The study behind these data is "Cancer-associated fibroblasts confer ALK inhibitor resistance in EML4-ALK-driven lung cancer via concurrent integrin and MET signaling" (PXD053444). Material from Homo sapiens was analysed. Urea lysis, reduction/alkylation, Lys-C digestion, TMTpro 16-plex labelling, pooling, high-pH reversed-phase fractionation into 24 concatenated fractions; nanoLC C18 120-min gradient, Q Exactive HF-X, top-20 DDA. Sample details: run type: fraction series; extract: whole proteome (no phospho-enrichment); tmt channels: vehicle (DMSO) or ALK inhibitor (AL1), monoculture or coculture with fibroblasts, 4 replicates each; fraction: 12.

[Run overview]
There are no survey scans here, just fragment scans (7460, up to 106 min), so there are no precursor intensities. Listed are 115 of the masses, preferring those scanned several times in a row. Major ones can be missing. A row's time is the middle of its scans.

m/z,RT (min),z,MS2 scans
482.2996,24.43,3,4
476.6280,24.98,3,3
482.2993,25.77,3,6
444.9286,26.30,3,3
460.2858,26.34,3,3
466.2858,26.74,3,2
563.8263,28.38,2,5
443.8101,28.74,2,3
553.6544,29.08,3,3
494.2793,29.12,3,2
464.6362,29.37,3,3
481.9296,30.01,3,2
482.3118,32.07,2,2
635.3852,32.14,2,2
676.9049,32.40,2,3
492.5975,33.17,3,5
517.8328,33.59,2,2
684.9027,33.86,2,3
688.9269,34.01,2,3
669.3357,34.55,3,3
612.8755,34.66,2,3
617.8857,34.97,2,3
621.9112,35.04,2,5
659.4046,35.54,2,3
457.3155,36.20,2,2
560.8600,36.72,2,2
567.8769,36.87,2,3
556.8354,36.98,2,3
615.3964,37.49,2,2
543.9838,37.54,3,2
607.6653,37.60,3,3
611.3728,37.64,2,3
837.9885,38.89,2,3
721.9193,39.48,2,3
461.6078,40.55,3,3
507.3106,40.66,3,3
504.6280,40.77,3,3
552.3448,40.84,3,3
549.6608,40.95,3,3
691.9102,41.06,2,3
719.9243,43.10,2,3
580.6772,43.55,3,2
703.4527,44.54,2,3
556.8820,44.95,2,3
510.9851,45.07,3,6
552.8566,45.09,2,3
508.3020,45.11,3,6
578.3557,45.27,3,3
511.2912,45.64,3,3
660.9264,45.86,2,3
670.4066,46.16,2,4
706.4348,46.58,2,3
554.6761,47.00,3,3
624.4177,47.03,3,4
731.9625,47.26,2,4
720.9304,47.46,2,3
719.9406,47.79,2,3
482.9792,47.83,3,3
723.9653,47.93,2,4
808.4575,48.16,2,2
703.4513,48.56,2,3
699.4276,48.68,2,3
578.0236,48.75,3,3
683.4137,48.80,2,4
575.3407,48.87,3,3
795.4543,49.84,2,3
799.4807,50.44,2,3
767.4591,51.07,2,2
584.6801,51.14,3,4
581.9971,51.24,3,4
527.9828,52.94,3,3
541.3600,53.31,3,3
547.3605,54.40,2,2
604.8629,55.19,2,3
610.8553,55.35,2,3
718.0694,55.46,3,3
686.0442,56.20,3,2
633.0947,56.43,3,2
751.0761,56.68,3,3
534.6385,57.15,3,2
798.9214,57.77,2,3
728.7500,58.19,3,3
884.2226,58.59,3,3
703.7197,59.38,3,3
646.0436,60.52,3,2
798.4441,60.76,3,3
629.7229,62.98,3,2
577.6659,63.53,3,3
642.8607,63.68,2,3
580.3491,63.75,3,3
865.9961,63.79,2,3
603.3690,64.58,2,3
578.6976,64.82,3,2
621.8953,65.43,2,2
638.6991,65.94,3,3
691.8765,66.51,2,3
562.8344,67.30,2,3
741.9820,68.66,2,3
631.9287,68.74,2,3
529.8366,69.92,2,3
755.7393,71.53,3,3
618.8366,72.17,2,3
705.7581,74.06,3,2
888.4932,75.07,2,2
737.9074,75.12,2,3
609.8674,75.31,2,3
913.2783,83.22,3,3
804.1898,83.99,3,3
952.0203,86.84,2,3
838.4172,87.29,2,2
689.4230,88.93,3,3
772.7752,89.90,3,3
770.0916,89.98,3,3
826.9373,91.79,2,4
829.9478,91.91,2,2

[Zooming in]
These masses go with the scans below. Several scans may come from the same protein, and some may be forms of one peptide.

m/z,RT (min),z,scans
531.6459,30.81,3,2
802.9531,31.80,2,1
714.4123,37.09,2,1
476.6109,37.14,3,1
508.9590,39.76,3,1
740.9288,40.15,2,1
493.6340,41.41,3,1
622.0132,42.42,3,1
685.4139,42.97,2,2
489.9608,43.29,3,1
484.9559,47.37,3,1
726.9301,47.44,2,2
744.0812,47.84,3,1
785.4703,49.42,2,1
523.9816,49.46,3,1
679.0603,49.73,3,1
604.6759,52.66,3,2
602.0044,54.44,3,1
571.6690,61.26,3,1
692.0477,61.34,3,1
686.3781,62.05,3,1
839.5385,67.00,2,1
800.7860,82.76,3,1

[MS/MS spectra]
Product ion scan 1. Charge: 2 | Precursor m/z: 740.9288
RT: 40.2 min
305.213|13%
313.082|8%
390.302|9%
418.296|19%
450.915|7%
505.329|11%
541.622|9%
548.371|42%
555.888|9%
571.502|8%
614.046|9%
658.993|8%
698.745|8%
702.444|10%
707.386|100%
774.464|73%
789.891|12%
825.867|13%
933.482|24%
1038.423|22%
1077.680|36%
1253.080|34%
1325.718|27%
Peak assignments:
- y2, 548.371
- y4, 774.464
- b1, 418.296
- b2, 505.329
- b4, 707.386
- b6, 933.482
- a1, 390.302
- cleaved tag, 305.213
Candidate sequences:
1) [+304.2071]-LSSDPEPK[+304.2071] (95%)
Source protein: Protein RRP5 homolog (PDCD11, Q14690)

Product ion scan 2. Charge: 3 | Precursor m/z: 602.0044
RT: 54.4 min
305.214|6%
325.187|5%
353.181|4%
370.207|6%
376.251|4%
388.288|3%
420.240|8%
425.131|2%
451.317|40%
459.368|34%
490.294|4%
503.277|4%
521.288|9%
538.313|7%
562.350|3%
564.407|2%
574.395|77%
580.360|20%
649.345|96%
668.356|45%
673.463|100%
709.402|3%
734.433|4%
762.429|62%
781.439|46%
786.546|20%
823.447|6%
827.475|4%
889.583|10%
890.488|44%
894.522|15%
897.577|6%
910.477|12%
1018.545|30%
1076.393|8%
Peak assignments:
- y1, 451.317
- y2, 580.360
- y3, 709.402
- y4, 823.447
- y5, 910.477
- b1, 376.251
- b3, 668.356
- b4, 781.439
- b5, 894.522
- y2-H2O, 562.350
- y6-H2O^2, 503.277
- cleaved tag, 305.214
Candidate sequences:
1) [+304.2071]-AYEILSNEEK[+304.2071] (99%)
Source protein: DnaJ homolog subfamily C member 16 (DNAJC16, Q9Y2G8)

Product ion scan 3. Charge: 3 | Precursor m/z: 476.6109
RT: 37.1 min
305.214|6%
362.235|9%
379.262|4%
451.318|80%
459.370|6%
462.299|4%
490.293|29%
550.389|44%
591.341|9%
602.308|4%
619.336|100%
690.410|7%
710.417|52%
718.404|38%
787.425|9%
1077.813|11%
Peak assignments:
- y1, 451.318
- y2, 550.389
- y3, 710.417
- b1, 362.235
- b2, 490.293
- b3, 619.336
- b4, 718.404
- b3-NH3, 602.308
- a2, 462.299
- a3, 591.341
- a4, 690.410
- cleaved tag, 305.214
Candidate sequences:
1) [+304.2071]-GQEVC[+57.0215]VK[+304.2071] (99%)
Source protein: Eukaryotic translation initiation factor 5B (EIF5B, O60841)

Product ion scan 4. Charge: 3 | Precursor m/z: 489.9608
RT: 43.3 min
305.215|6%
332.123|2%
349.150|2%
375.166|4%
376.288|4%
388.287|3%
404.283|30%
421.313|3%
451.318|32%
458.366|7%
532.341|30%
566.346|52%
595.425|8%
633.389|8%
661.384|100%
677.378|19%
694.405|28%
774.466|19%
Peak assignments:
- y1, 451.318
- y2, 566.346
- y3, 694.405
- b1, 404.283
- b2, 532.341
- b3, 661.384
- b4, 774.466
- y3-NH3, 677.378
- a1, 376.288
- a3, 633.389
- cleaved tag, 305.215
Candidate sequences:
1) [+304.2071]-VQELQDK[+304.2071] (99%)
Source protein: Apolipoprotein A-I (APOA1, P15497, Bos taurus), a common contaminant

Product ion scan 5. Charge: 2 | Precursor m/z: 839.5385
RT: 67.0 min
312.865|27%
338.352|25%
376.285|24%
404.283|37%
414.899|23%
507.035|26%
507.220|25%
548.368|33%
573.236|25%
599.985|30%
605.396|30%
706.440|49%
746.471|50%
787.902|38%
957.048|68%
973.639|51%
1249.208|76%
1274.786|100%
Peak assignments:
- y2, 548.368
- y3, 605.396
- y4, 706.440
- y9, 1274.786
- b1, 404.283
- b4, 746.471
- a1, 376.285
Candidate sequences:
1) [+304.2071]-VLTQLITGPK[+304.2071] (80%)
Source protein: Delta-sarcoglycan (SGCD, Q92629), if the peptide is right

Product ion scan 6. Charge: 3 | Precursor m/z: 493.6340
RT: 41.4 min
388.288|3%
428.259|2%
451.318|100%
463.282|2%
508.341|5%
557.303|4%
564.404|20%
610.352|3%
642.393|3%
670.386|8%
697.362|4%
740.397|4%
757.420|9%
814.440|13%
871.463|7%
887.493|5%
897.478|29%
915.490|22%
Peak assignments:
- y1, 451.318
- y2, 564.404
- b4, 428.259
- b5, 557.303
- b6, 670.386
- b7, 757.420
- b8, 814.440
- b9, 915.490
- b7-NH3, 740.397
- b9-H2O, 897.478
- a6, 642.393
- a9, 887.493
Candidate sequences:
1) SLARELSGTIK[+304.2071] (99%)
Source protein: Large ribosomal subunit protein uL11 (RPL12, P30050)

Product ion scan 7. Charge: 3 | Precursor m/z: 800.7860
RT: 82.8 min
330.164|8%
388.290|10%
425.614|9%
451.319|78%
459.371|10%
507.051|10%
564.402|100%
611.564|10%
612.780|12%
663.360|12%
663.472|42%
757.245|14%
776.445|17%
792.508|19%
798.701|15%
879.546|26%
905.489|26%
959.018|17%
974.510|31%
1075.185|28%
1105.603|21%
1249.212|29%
Peak assignments:
- y1, 451.319
- y2, 564.402
- y3, 663.472
- y4, 792.508
- y5, 879.546
- b3, 663.360
- b4, 776.445
- b5, 905.489
- b7, 1105.603
- b6-H2O, 974.510
- internal-LES, 330.164
Candidate sequences:
1) [+304.2071]-QTELESLSSELSEVLK[+304.2071] (99%)
Source protein: Golgin subfamily A member 4 (GOLGA4, Q13439)

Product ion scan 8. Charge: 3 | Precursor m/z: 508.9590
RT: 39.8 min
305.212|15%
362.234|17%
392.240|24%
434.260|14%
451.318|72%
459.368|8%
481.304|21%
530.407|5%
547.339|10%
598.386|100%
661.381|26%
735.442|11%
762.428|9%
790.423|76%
Peak assignments:
- y1, 451.318
- y2, 598.386
- y3, 735.442
- b1, 434.260
- b2, 547.339
- b3, 661.381
- b4, 790.423
- a4, 762.428
- cleaved tag, 305.212
Candidate sequences:
1) [+304.2071]-ELNEHFK[+304.2071] (99%)
Source protein: Sulfate transporter (SLC26A2, P50443)

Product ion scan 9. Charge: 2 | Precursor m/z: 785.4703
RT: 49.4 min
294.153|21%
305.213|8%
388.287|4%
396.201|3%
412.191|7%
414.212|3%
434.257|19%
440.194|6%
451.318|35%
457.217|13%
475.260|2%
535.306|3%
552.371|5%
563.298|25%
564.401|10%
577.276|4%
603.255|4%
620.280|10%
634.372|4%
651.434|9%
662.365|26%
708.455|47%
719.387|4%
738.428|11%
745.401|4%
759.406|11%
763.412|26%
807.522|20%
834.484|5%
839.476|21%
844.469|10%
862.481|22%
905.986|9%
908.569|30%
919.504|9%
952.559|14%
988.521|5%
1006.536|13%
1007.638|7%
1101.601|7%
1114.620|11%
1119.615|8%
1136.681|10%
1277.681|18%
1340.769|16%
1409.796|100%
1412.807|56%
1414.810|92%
Peak assignments:
- y1, 451.318
- y2, 564.401
- y3, 651.434
- y4, 708.455
- y5, 807.522
- y6, 908.569
- y7, 1007.638
- y8, 1136.681
- b1, 434.257
- b2, 563.298
- b3, 662.365
- b4, 763.412
- b5, 862.481
- b6, 919.504
- b7, 1006.536
- b8, 1119.615
- b4-H2O, 745.401
- b5-H2O, 844.469
- b7-H2O, 988.521
- b8-H2O, 1101.601
- a2, 535.306
- a3, 634.372
- a5, 834.484
- cleaved tag, 305.213
Candidate sequences:
1) [+304.2071]-EEVTVGSLK[+304.2071] (99%)
Source protein: Stimulator of interferon genes protein (STING1, Q86WV6)

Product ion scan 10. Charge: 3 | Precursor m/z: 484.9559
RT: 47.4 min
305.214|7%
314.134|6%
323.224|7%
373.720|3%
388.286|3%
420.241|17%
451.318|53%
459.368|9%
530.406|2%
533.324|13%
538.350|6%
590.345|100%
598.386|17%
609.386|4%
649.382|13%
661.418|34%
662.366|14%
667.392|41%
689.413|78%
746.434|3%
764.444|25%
Peak assignments:
- y1, 451.318
- y3, 667.392
- y4, 764.444
- b1, 420.241
- b2, 533.324
- b3, 590.345
- b4, 689.413
- y3-H2O, 649.382
- y4-H2O, 746.434
- y4-H2O^2, 373.720
- a4, 661.418
- internal-PDT, 314.134
- cleaved tag, 305.214
Candidate sequences:
1) [+304.2071]-DLGVPDTK[+304.2071] (99%)
Source protein: Monocarboxylate transporter 4 (SLC16A3, O15427)

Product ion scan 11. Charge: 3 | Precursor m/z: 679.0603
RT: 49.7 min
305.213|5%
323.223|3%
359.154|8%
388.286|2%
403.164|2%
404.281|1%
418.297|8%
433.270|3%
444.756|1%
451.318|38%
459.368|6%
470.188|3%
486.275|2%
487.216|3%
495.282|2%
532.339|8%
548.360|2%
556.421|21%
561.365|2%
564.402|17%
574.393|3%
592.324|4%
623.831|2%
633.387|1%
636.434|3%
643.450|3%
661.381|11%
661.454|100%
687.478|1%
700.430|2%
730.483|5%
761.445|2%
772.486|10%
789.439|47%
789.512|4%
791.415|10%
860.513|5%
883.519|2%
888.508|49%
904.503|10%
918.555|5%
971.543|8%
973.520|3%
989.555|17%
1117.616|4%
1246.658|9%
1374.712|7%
Peak assignments:
- y1, 451.318
- y2, 564.402
- y3, 661.454
- y4, 789.512
- y5, 918.555
- b1, 418.297
- b2, 532.339
- b3, 661.381
- b4, 789.439
- b5, 888.508
- b6, 989.555
- b7, 1117.616
- b8, 1246.658
- b9, 1374.712
- y4-NH3, 772.486
- b6-H2O, 971.543
- a3, 633.387
- a4, 761.445
- a5, 860.513
- internal-TQE, 359.154
- internal-TQEQ, 487.216
- cleaved tag, 305.213
Candidate sequences:
1) [+304.2071]-LNEQVTQEQPLK[+304.2071] (99%)
Source protein: Protein RRP5 homolog (PDCD11, Q14690)

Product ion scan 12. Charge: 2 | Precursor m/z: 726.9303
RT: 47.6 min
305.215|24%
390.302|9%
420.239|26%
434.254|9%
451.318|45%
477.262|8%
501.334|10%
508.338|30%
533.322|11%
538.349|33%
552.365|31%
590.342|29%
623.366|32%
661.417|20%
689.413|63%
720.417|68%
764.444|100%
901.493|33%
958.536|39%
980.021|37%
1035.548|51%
The same neutral mass as scan 10, in a different charge state and at about the same time. The peaks in common include that scan's b1, b2, b3, b4, y1 and y4.
Peak assignments:
- y1, 451.318
- y2, 552.365
- y4, 764.444
- b1, 420.239
- b2, 533.322
- b3, 590.342
- b4, 689.413
- b6, 901.493
- a4, 661.417
- cleaved tag, 305.215
Candidate sequences:
1) [+304.2071]-DLGVPDTK[+304.2071] (99%)
Source protein: Monocarboxylate transporter 4 (SLC16A3, O15427)

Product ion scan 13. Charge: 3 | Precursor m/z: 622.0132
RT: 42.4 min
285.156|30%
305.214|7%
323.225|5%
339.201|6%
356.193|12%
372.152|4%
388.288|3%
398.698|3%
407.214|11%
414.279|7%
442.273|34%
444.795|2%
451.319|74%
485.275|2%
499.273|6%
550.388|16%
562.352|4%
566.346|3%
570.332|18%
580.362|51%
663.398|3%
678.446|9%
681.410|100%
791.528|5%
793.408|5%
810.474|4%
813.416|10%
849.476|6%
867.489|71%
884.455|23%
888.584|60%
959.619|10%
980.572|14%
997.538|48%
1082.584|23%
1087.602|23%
Peak assignments:
- y1, 451.319
- y2, 580.362
- y3, 681.410
- y4, 867.489
- y5, 980.572
- b1, 442.273
- b2, 570.332
- b4, 813.416
- b4^2, 407.214
- b5, 884.455
- b6, 997.538
- b6^2, 499.273
- y2-H2O, 562.352
- y3-H2O, 663.398
- y4-H2O, 849.476
- b4-NH3^2, 398.698
- a1, 414.279
- internal-QQD, 372.152
- cleaved tag, 305.214
Candidate sequences:
1) [+304.2071]-HQQDALWTEK[+304.2071] (99%)
Source protein: Golgin subfamily A member 4 (GOLGA4, Q13439)

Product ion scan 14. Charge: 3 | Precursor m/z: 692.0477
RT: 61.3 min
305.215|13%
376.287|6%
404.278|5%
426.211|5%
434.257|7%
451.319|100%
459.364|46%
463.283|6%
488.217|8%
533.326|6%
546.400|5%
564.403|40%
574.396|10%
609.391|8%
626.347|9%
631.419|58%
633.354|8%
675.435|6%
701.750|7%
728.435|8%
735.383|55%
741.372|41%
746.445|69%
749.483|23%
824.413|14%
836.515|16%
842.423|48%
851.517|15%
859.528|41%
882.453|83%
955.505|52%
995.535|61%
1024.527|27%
Peak assignments:
- y1, 451.319
- y2, 564.403
- y4, 749.483
- y5, 836.515
- b1, 434.257
- b2, 533.326
- b4, 735.383
- b5, 882.453
- b6, 995.535
- y3-NH3, 675.435
- cleaved tag, 305.215
Candidate sequences:
1) [+304.2071]-EVSDFIQDSGQIK[+304.2071] (99%)
Source protein: Sperm-associated antigen 7 (SPAG7, O75391)

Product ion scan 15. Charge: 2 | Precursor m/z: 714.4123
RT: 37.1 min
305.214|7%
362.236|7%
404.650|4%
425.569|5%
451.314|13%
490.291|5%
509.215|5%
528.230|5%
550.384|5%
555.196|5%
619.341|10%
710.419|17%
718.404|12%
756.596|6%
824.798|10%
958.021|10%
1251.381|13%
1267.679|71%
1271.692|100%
Same neutral mass as scan 3, in a different charge state and at about the same time. Recurring here: that scan's b1, b2, b3, b4, y1, y2 and y3.
Peak assignments:
- y1, 451.314
- y2, 550.384
- y3, 710.419
- b1, 362.236
- b2, 490.291
- b3, 619.341
- b4, 718.404
- cleaved tag, 305.214
Candidate sequences:
1) [+304.2071]-GQEVC[+57.0215]VK[+304.2071] (99%)
Source protein: Eukaryotic translation initiation factor 5B (EIF5B, O60841)

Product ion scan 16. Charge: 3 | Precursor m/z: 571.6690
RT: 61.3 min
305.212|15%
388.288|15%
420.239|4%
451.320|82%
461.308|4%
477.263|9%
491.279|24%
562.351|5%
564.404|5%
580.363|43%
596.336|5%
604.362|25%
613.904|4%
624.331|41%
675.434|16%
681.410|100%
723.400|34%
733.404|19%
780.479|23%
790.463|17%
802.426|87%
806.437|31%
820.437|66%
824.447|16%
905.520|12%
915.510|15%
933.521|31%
Peak assignments:
- y1, 451.320
- y2, 580.363
- y3, 681.410
- y4, 780.479
- b2, 491.279
- b3, 604.362
- b4, 733.404
- b5, 820.437
- b6, 933.521
- y2-H2O, 562.351
- b5-H2O, 802.426
- b6-H2O, 915.510
- a6, 905.520
- cleaved tag, 305.212
Candidate sequences:
1) [+304.2071]-ADIESLVTEK[+304.2071] (99%)
Source protein: Golgin subfamily A member 4 (GOLGA4, Q13439)

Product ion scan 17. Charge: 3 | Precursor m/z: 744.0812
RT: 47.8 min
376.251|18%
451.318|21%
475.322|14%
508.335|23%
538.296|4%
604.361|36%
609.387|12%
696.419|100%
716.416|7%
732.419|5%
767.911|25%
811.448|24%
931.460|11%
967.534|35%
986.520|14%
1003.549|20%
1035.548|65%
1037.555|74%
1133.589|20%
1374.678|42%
Peak assignments:
- y1, 451.318
- y2, 508.335
- y3, 609.387
- y4, 696.419
- y5, 811.448
- y7, 967.534
- b1, 376.251
- b2, 475.322
- b3, 604.361
- b4, 732.419
- b6, 1003.549
- b11^2, 767.911
- b6-NH3, 986.520
- b7-NH3, 1133.589
Candidate sequences:
1) [+304.2071]-AVEQRDFIGVDSTGK[+304.2071] (99%)
Source protein: Translation initiation factor eIF2B subunit gamma (EIF2B3, Q9NR50)

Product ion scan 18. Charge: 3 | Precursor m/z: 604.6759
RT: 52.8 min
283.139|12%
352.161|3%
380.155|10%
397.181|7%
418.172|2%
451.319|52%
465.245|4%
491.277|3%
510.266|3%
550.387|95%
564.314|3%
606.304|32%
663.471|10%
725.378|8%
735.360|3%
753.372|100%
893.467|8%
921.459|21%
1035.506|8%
Peak assignments:
- y1, 451.319
- y2, 550.387
- y3, 663.471
- b2, 491.277
- b3, 606.304
- b4, 753.372
- b6, 921.459
- b7, 1035.506
- b4-H2O, 735.360
- a4, 725.378
- a6, 893.467
- internal-PAN, 283.139
- internal-PANN, 397.181
- internal-PANNI, 510.266
Candidate sequences:
1) [+304.2071]-GEDFPANNIVK[+304.2071] (99%)
Source protein: Translocon-associated protein subunit alpha (SSR1, P43307)

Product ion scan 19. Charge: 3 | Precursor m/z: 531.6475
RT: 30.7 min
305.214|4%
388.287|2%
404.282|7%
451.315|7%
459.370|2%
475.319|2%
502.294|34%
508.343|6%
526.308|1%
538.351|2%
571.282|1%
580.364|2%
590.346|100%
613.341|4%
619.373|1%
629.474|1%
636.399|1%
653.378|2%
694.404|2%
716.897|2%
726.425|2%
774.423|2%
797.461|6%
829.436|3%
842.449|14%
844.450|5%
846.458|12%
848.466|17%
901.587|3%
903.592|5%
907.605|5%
Peak assignments:
- y1, 451.315
- y2, 538.351
- y3, 653.378
- y6^2, 502.294
- b1, 404.282
- b2, 475.319
- b3, 590.346
- cleaved tag, 305.214
Candidate sequences:
1) [+304.2071]-VADPPRDSK[+304.2071] (99%)
Source protein: Neutral amino acid transporter B(0) (SLC1A5, Q15758)

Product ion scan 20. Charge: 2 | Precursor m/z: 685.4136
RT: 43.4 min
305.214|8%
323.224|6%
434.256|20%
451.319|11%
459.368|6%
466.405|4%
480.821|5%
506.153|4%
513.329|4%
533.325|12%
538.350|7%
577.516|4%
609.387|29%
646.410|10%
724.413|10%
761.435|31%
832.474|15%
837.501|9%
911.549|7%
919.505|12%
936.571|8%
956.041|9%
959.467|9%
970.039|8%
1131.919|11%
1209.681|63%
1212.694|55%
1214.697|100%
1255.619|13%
Peak assignments:
- y1, 451.319
- y2, 538.350
- y3, 609.387
- y4, 724.413
- y5, 837.501
- y6, 936.571
- b1, 434.256
- b2, 533.325
- b3, 646.410
- b4, 761.435
- b5, 832.474
- b6, 919.505
- cleaved tag, 305.214
Candidate sequences:
1) [+304.2071]-EVLDASK[+304.2071] (99%)
Source protein: Signal transducer and activator of transcription 2 (STAT2, P52630)

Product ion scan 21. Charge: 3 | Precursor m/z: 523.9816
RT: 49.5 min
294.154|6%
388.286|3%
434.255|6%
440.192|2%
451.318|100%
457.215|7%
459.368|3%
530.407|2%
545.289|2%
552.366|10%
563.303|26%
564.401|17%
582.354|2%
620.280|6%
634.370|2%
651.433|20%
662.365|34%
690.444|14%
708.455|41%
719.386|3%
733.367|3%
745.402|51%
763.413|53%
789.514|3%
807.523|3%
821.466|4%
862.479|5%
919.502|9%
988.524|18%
Same neutral mass as scan 9, at another charge and at about the same time. Shared peaks include that scan's b4, b5, b6, y1, y2, y3, y4 and y5.
Peak assignments:
- y1, 451.318
- y2, 564.401
- y3, 651.433
- y4, 708.455
- y5, 807.523
- b1, 434.255
- b2, 563.303
- b3, 662.365
- b4, 763.413
- b5, 862.479
- b6, 919.502
- y4-H2O, 690.444
- y5-H2O, 789.514
- b2-H2O, 545.289
- b4-H2O, 745.402
- b7-H2O, 988.524
- a3, 634.370
Candidate sequences:
1) [+304.2071]-EEVTVGSLK[+304.2071] (99%)
Source protein: Stimulator of interferon genes protein (STING1, Q86WV6)

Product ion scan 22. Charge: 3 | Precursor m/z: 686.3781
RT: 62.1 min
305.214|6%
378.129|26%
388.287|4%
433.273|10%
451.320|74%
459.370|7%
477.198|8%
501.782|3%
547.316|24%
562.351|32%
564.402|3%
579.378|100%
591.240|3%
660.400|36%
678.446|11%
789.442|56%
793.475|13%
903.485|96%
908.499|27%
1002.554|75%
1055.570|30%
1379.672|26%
Peak assignments:
- y1, 451.320
- y2, 579.378
- y3, 678.446
- y4, 793.475
- y5, 908.499
- y6, 1055.570
- b1, 433.273
- b2, 547.316
- b3, 660.400
- b4, 789.442
- b5, 903.485
- b6, 1002.554
- b9, 1379.672
- y2-NH3, 562.351
- internal-FDD, 378.129
- internal-VFDD, 477.198
- cleaved tag, 305.214
Candidate sequences:
1) [+304.2071]-QNLENVFDDVQK[+304.2071] (99%)
Source protein: Golgin subfamily A member 4 (GOLGA4, Q13439)

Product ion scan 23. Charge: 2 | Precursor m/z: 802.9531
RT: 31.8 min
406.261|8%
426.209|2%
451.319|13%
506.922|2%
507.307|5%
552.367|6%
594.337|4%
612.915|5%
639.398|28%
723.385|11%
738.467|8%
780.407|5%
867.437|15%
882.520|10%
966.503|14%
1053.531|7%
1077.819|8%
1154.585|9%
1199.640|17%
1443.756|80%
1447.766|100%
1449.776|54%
Peak assignments:
- y1, 451.319
- y2, 552.367
- y3, 639.398
- y4, 738.467
- y6, 882.520
- y9, 1199.640
- b1, 406.261
- b2, 507.307
- b3, 594.337
- b4, 723.385
- b5, 780.407
- b6, 867.437
- b7, 966.503
- b8, 1053.531
- b9, 1154.585
Candidate sequences:
1) [+304.2071]-TTSEGSVSTK[+304.2071] (99%)
Source protein: Raftlin (RFTN1, Q14699)

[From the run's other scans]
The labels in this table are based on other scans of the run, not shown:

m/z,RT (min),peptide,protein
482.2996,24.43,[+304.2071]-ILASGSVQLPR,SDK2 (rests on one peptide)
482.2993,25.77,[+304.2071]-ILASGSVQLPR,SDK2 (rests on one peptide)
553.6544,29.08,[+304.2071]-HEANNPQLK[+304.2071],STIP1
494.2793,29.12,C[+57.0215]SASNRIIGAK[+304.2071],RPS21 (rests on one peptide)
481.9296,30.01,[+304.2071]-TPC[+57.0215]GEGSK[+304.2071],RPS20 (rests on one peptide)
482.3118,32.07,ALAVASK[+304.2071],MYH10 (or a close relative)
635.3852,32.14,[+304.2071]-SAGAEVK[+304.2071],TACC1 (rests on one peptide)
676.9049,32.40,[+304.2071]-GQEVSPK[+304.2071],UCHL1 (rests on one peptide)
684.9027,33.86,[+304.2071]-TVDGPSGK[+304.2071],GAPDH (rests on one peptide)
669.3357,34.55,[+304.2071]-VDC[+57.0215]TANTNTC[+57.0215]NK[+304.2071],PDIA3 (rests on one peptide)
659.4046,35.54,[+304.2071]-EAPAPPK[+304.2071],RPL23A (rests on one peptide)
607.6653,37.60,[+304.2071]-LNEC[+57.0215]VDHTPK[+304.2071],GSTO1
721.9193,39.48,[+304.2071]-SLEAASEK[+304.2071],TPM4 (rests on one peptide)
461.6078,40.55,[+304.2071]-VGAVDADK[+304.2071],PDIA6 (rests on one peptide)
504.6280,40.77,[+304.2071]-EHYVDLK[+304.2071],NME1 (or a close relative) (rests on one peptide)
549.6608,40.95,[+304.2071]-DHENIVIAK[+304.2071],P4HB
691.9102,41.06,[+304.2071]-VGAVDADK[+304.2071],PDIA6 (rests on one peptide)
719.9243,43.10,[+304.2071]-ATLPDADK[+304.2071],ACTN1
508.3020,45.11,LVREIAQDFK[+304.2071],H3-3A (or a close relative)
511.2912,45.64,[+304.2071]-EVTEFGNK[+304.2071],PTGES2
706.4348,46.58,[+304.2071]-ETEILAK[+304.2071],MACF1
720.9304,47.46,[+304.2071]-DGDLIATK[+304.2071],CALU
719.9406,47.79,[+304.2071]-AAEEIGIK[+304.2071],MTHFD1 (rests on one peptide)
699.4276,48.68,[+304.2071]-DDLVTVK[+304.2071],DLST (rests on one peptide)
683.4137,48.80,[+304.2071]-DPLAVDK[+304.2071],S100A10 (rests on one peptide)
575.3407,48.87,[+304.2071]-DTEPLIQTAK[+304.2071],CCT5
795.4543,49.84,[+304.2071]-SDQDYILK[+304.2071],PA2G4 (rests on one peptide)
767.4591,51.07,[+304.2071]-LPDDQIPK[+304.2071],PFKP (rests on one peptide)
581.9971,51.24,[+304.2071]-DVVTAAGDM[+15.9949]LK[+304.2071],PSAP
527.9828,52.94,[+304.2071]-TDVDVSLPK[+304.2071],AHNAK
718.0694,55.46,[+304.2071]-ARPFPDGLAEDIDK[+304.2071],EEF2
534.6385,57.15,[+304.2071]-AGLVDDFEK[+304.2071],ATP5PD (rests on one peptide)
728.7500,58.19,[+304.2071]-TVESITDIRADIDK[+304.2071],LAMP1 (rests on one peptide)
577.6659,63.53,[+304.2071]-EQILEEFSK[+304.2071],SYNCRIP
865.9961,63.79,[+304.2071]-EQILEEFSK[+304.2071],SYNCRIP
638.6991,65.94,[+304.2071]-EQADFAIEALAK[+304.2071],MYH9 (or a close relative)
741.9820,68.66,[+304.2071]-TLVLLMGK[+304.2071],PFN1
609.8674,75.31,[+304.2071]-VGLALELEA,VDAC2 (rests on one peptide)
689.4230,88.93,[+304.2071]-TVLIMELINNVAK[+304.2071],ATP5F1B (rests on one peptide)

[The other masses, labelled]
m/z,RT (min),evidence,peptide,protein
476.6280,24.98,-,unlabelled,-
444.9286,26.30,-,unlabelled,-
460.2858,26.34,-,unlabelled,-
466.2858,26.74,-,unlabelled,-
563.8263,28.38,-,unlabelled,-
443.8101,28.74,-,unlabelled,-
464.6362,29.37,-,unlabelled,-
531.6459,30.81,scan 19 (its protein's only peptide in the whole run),[+304.2071]-VADPPRDSK[+304.2071],SLC1A5 (rests on one peptide)
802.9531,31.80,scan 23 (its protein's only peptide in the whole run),[+304.2071]-TTSEGSVSTK[+304.2071],RFTN1 (rests on one peptide)
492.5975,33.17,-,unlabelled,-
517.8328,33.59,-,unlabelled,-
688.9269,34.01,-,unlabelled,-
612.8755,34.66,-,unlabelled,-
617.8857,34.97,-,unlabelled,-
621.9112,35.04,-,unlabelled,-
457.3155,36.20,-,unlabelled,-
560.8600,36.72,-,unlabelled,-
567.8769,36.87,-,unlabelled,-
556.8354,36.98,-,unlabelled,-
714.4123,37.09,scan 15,[+304.2071]-GQEVC[+57.0215]VK[+304.2071],EIF5B
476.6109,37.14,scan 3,[+304.2071]-GQEVC[+57.0215]VK[+304.2071],EIF5B
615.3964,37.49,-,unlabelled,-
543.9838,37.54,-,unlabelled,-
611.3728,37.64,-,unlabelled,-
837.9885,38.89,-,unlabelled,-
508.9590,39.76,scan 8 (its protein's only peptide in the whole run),[+304.2071]-ELNEHFK[+304.2071],SLC26A2 (rests on one peptide)
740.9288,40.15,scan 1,[+304.2071]-LSSDPEPK[+304.2071],PDCD11
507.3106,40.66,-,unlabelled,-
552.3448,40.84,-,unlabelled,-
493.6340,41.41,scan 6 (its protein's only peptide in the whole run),SLARELSGTIK[+304.2071],RPL12 (rests on one peptide)
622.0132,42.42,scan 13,[+304.2071]-HQQDALWTEK[+304.2071],GOLGA4
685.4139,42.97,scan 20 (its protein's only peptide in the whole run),[+304.2071]-EVLDASK[+304.2071],STAT2 (rests on one peptide)
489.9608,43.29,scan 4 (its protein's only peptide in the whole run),[+304.2071]-VQELQDK[+304.2071],"APOA1 of Bos taurus, a contaminant (rests on one peptide)"
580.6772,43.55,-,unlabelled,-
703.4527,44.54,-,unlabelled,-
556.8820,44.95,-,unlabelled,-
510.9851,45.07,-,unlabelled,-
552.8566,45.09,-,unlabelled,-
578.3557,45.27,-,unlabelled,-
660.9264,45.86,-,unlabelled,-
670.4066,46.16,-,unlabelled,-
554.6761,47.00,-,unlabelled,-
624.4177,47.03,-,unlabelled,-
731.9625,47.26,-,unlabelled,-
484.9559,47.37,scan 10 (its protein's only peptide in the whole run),[+304.2071]-DLGVPDTK[+304.2071],SLC16A3 (rests on one peptide)
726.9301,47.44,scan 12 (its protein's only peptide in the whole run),[+304.2071]-DLGVPDTK[+304.2071],SLC16A3 (rests on one peptide)
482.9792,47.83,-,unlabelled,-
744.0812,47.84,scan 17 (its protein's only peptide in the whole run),[+304.2071]-AVEQRDFIGVDSTGK[+304.2071],EIF2B3 (rests on one peptide)
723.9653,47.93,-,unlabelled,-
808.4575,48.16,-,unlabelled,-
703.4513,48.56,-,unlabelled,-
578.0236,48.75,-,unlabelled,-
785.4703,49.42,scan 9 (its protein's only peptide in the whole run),[+304.2071]-EEVTVGSLK[+304.2071],STING1 (rests on one peptide)
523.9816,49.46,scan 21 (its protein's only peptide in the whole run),[+304.2071]-EEVTVGSLK[+304.2071],STING1 (rests on one peptide)
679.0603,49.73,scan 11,[+304.2071]-LNEQVTQEQPLK[+304.2071],PDCD11
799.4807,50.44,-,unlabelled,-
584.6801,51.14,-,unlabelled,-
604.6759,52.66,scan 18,[+304.2071]-GEDFPANNIVK[+304.2071],SSR1
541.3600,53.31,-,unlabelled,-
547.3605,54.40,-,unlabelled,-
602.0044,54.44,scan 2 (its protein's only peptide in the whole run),[+304.2071]-AYEILSNEEK[+304.2071],DNAJC16 (rests on one peptide)
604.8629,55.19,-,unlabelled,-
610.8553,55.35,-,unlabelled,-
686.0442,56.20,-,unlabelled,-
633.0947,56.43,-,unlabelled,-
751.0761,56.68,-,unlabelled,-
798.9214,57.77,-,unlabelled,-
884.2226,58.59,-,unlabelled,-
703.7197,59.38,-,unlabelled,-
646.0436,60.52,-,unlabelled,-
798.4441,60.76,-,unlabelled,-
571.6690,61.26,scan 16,[+304.2071]-ADIESLVTEK[+304.2071],GOLGA4
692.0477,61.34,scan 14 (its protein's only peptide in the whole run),[+304.2071]-EVSDFIQDSGQIK[+304.2071],SPAG7 (rests on one peptide)
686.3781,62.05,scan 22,[+304.2071]-QNLENVFDDVQK[+304.2071],GOLGA4
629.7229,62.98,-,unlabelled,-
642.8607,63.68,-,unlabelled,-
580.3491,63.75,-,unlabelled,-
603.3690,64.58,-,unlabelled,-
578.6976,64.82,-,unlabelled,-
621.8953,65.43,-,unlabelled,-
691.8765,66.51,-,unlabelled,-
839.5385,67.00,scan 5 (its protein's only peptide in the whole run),[+304.2071]-VLTQLITGPK[+304.2071] (uncertain),"SGCD, if the peptide is right (rests on one peptide)"
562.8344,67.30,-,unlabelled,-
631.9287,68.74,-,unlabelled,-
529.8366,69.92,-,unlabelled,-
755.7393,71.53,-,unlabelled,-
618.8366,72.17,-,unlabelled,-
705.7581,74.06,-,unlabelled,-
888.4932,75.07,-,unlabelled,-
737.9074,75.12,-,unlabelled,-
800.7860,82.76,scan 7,[+304.2071]-QTELESLSSELSEVLK[+304.2071],GOLGA4
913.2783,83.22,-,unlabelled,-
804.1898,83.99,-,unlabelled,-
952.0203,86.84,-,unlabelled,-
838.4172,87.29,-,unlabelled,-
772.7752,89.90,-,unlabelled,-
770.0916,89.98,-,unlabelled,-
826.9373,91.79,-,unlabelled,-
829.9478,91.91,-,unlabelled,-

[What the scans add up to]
- Scans 1 and 11: 2 peptides of Protein RRP5 homolog (PDCD11, Q14690). These scans cover residues 123-134 and 612-619 of its 1871 residues.
- Scans 7, 13, 16 and 22: 4 peptides of Golgin subfamily A member 4 (GOLGA4, Q13439). These scans cover residues 621-630, 683-698, 1311-1320 and 1829-1840 of its 2230 residues.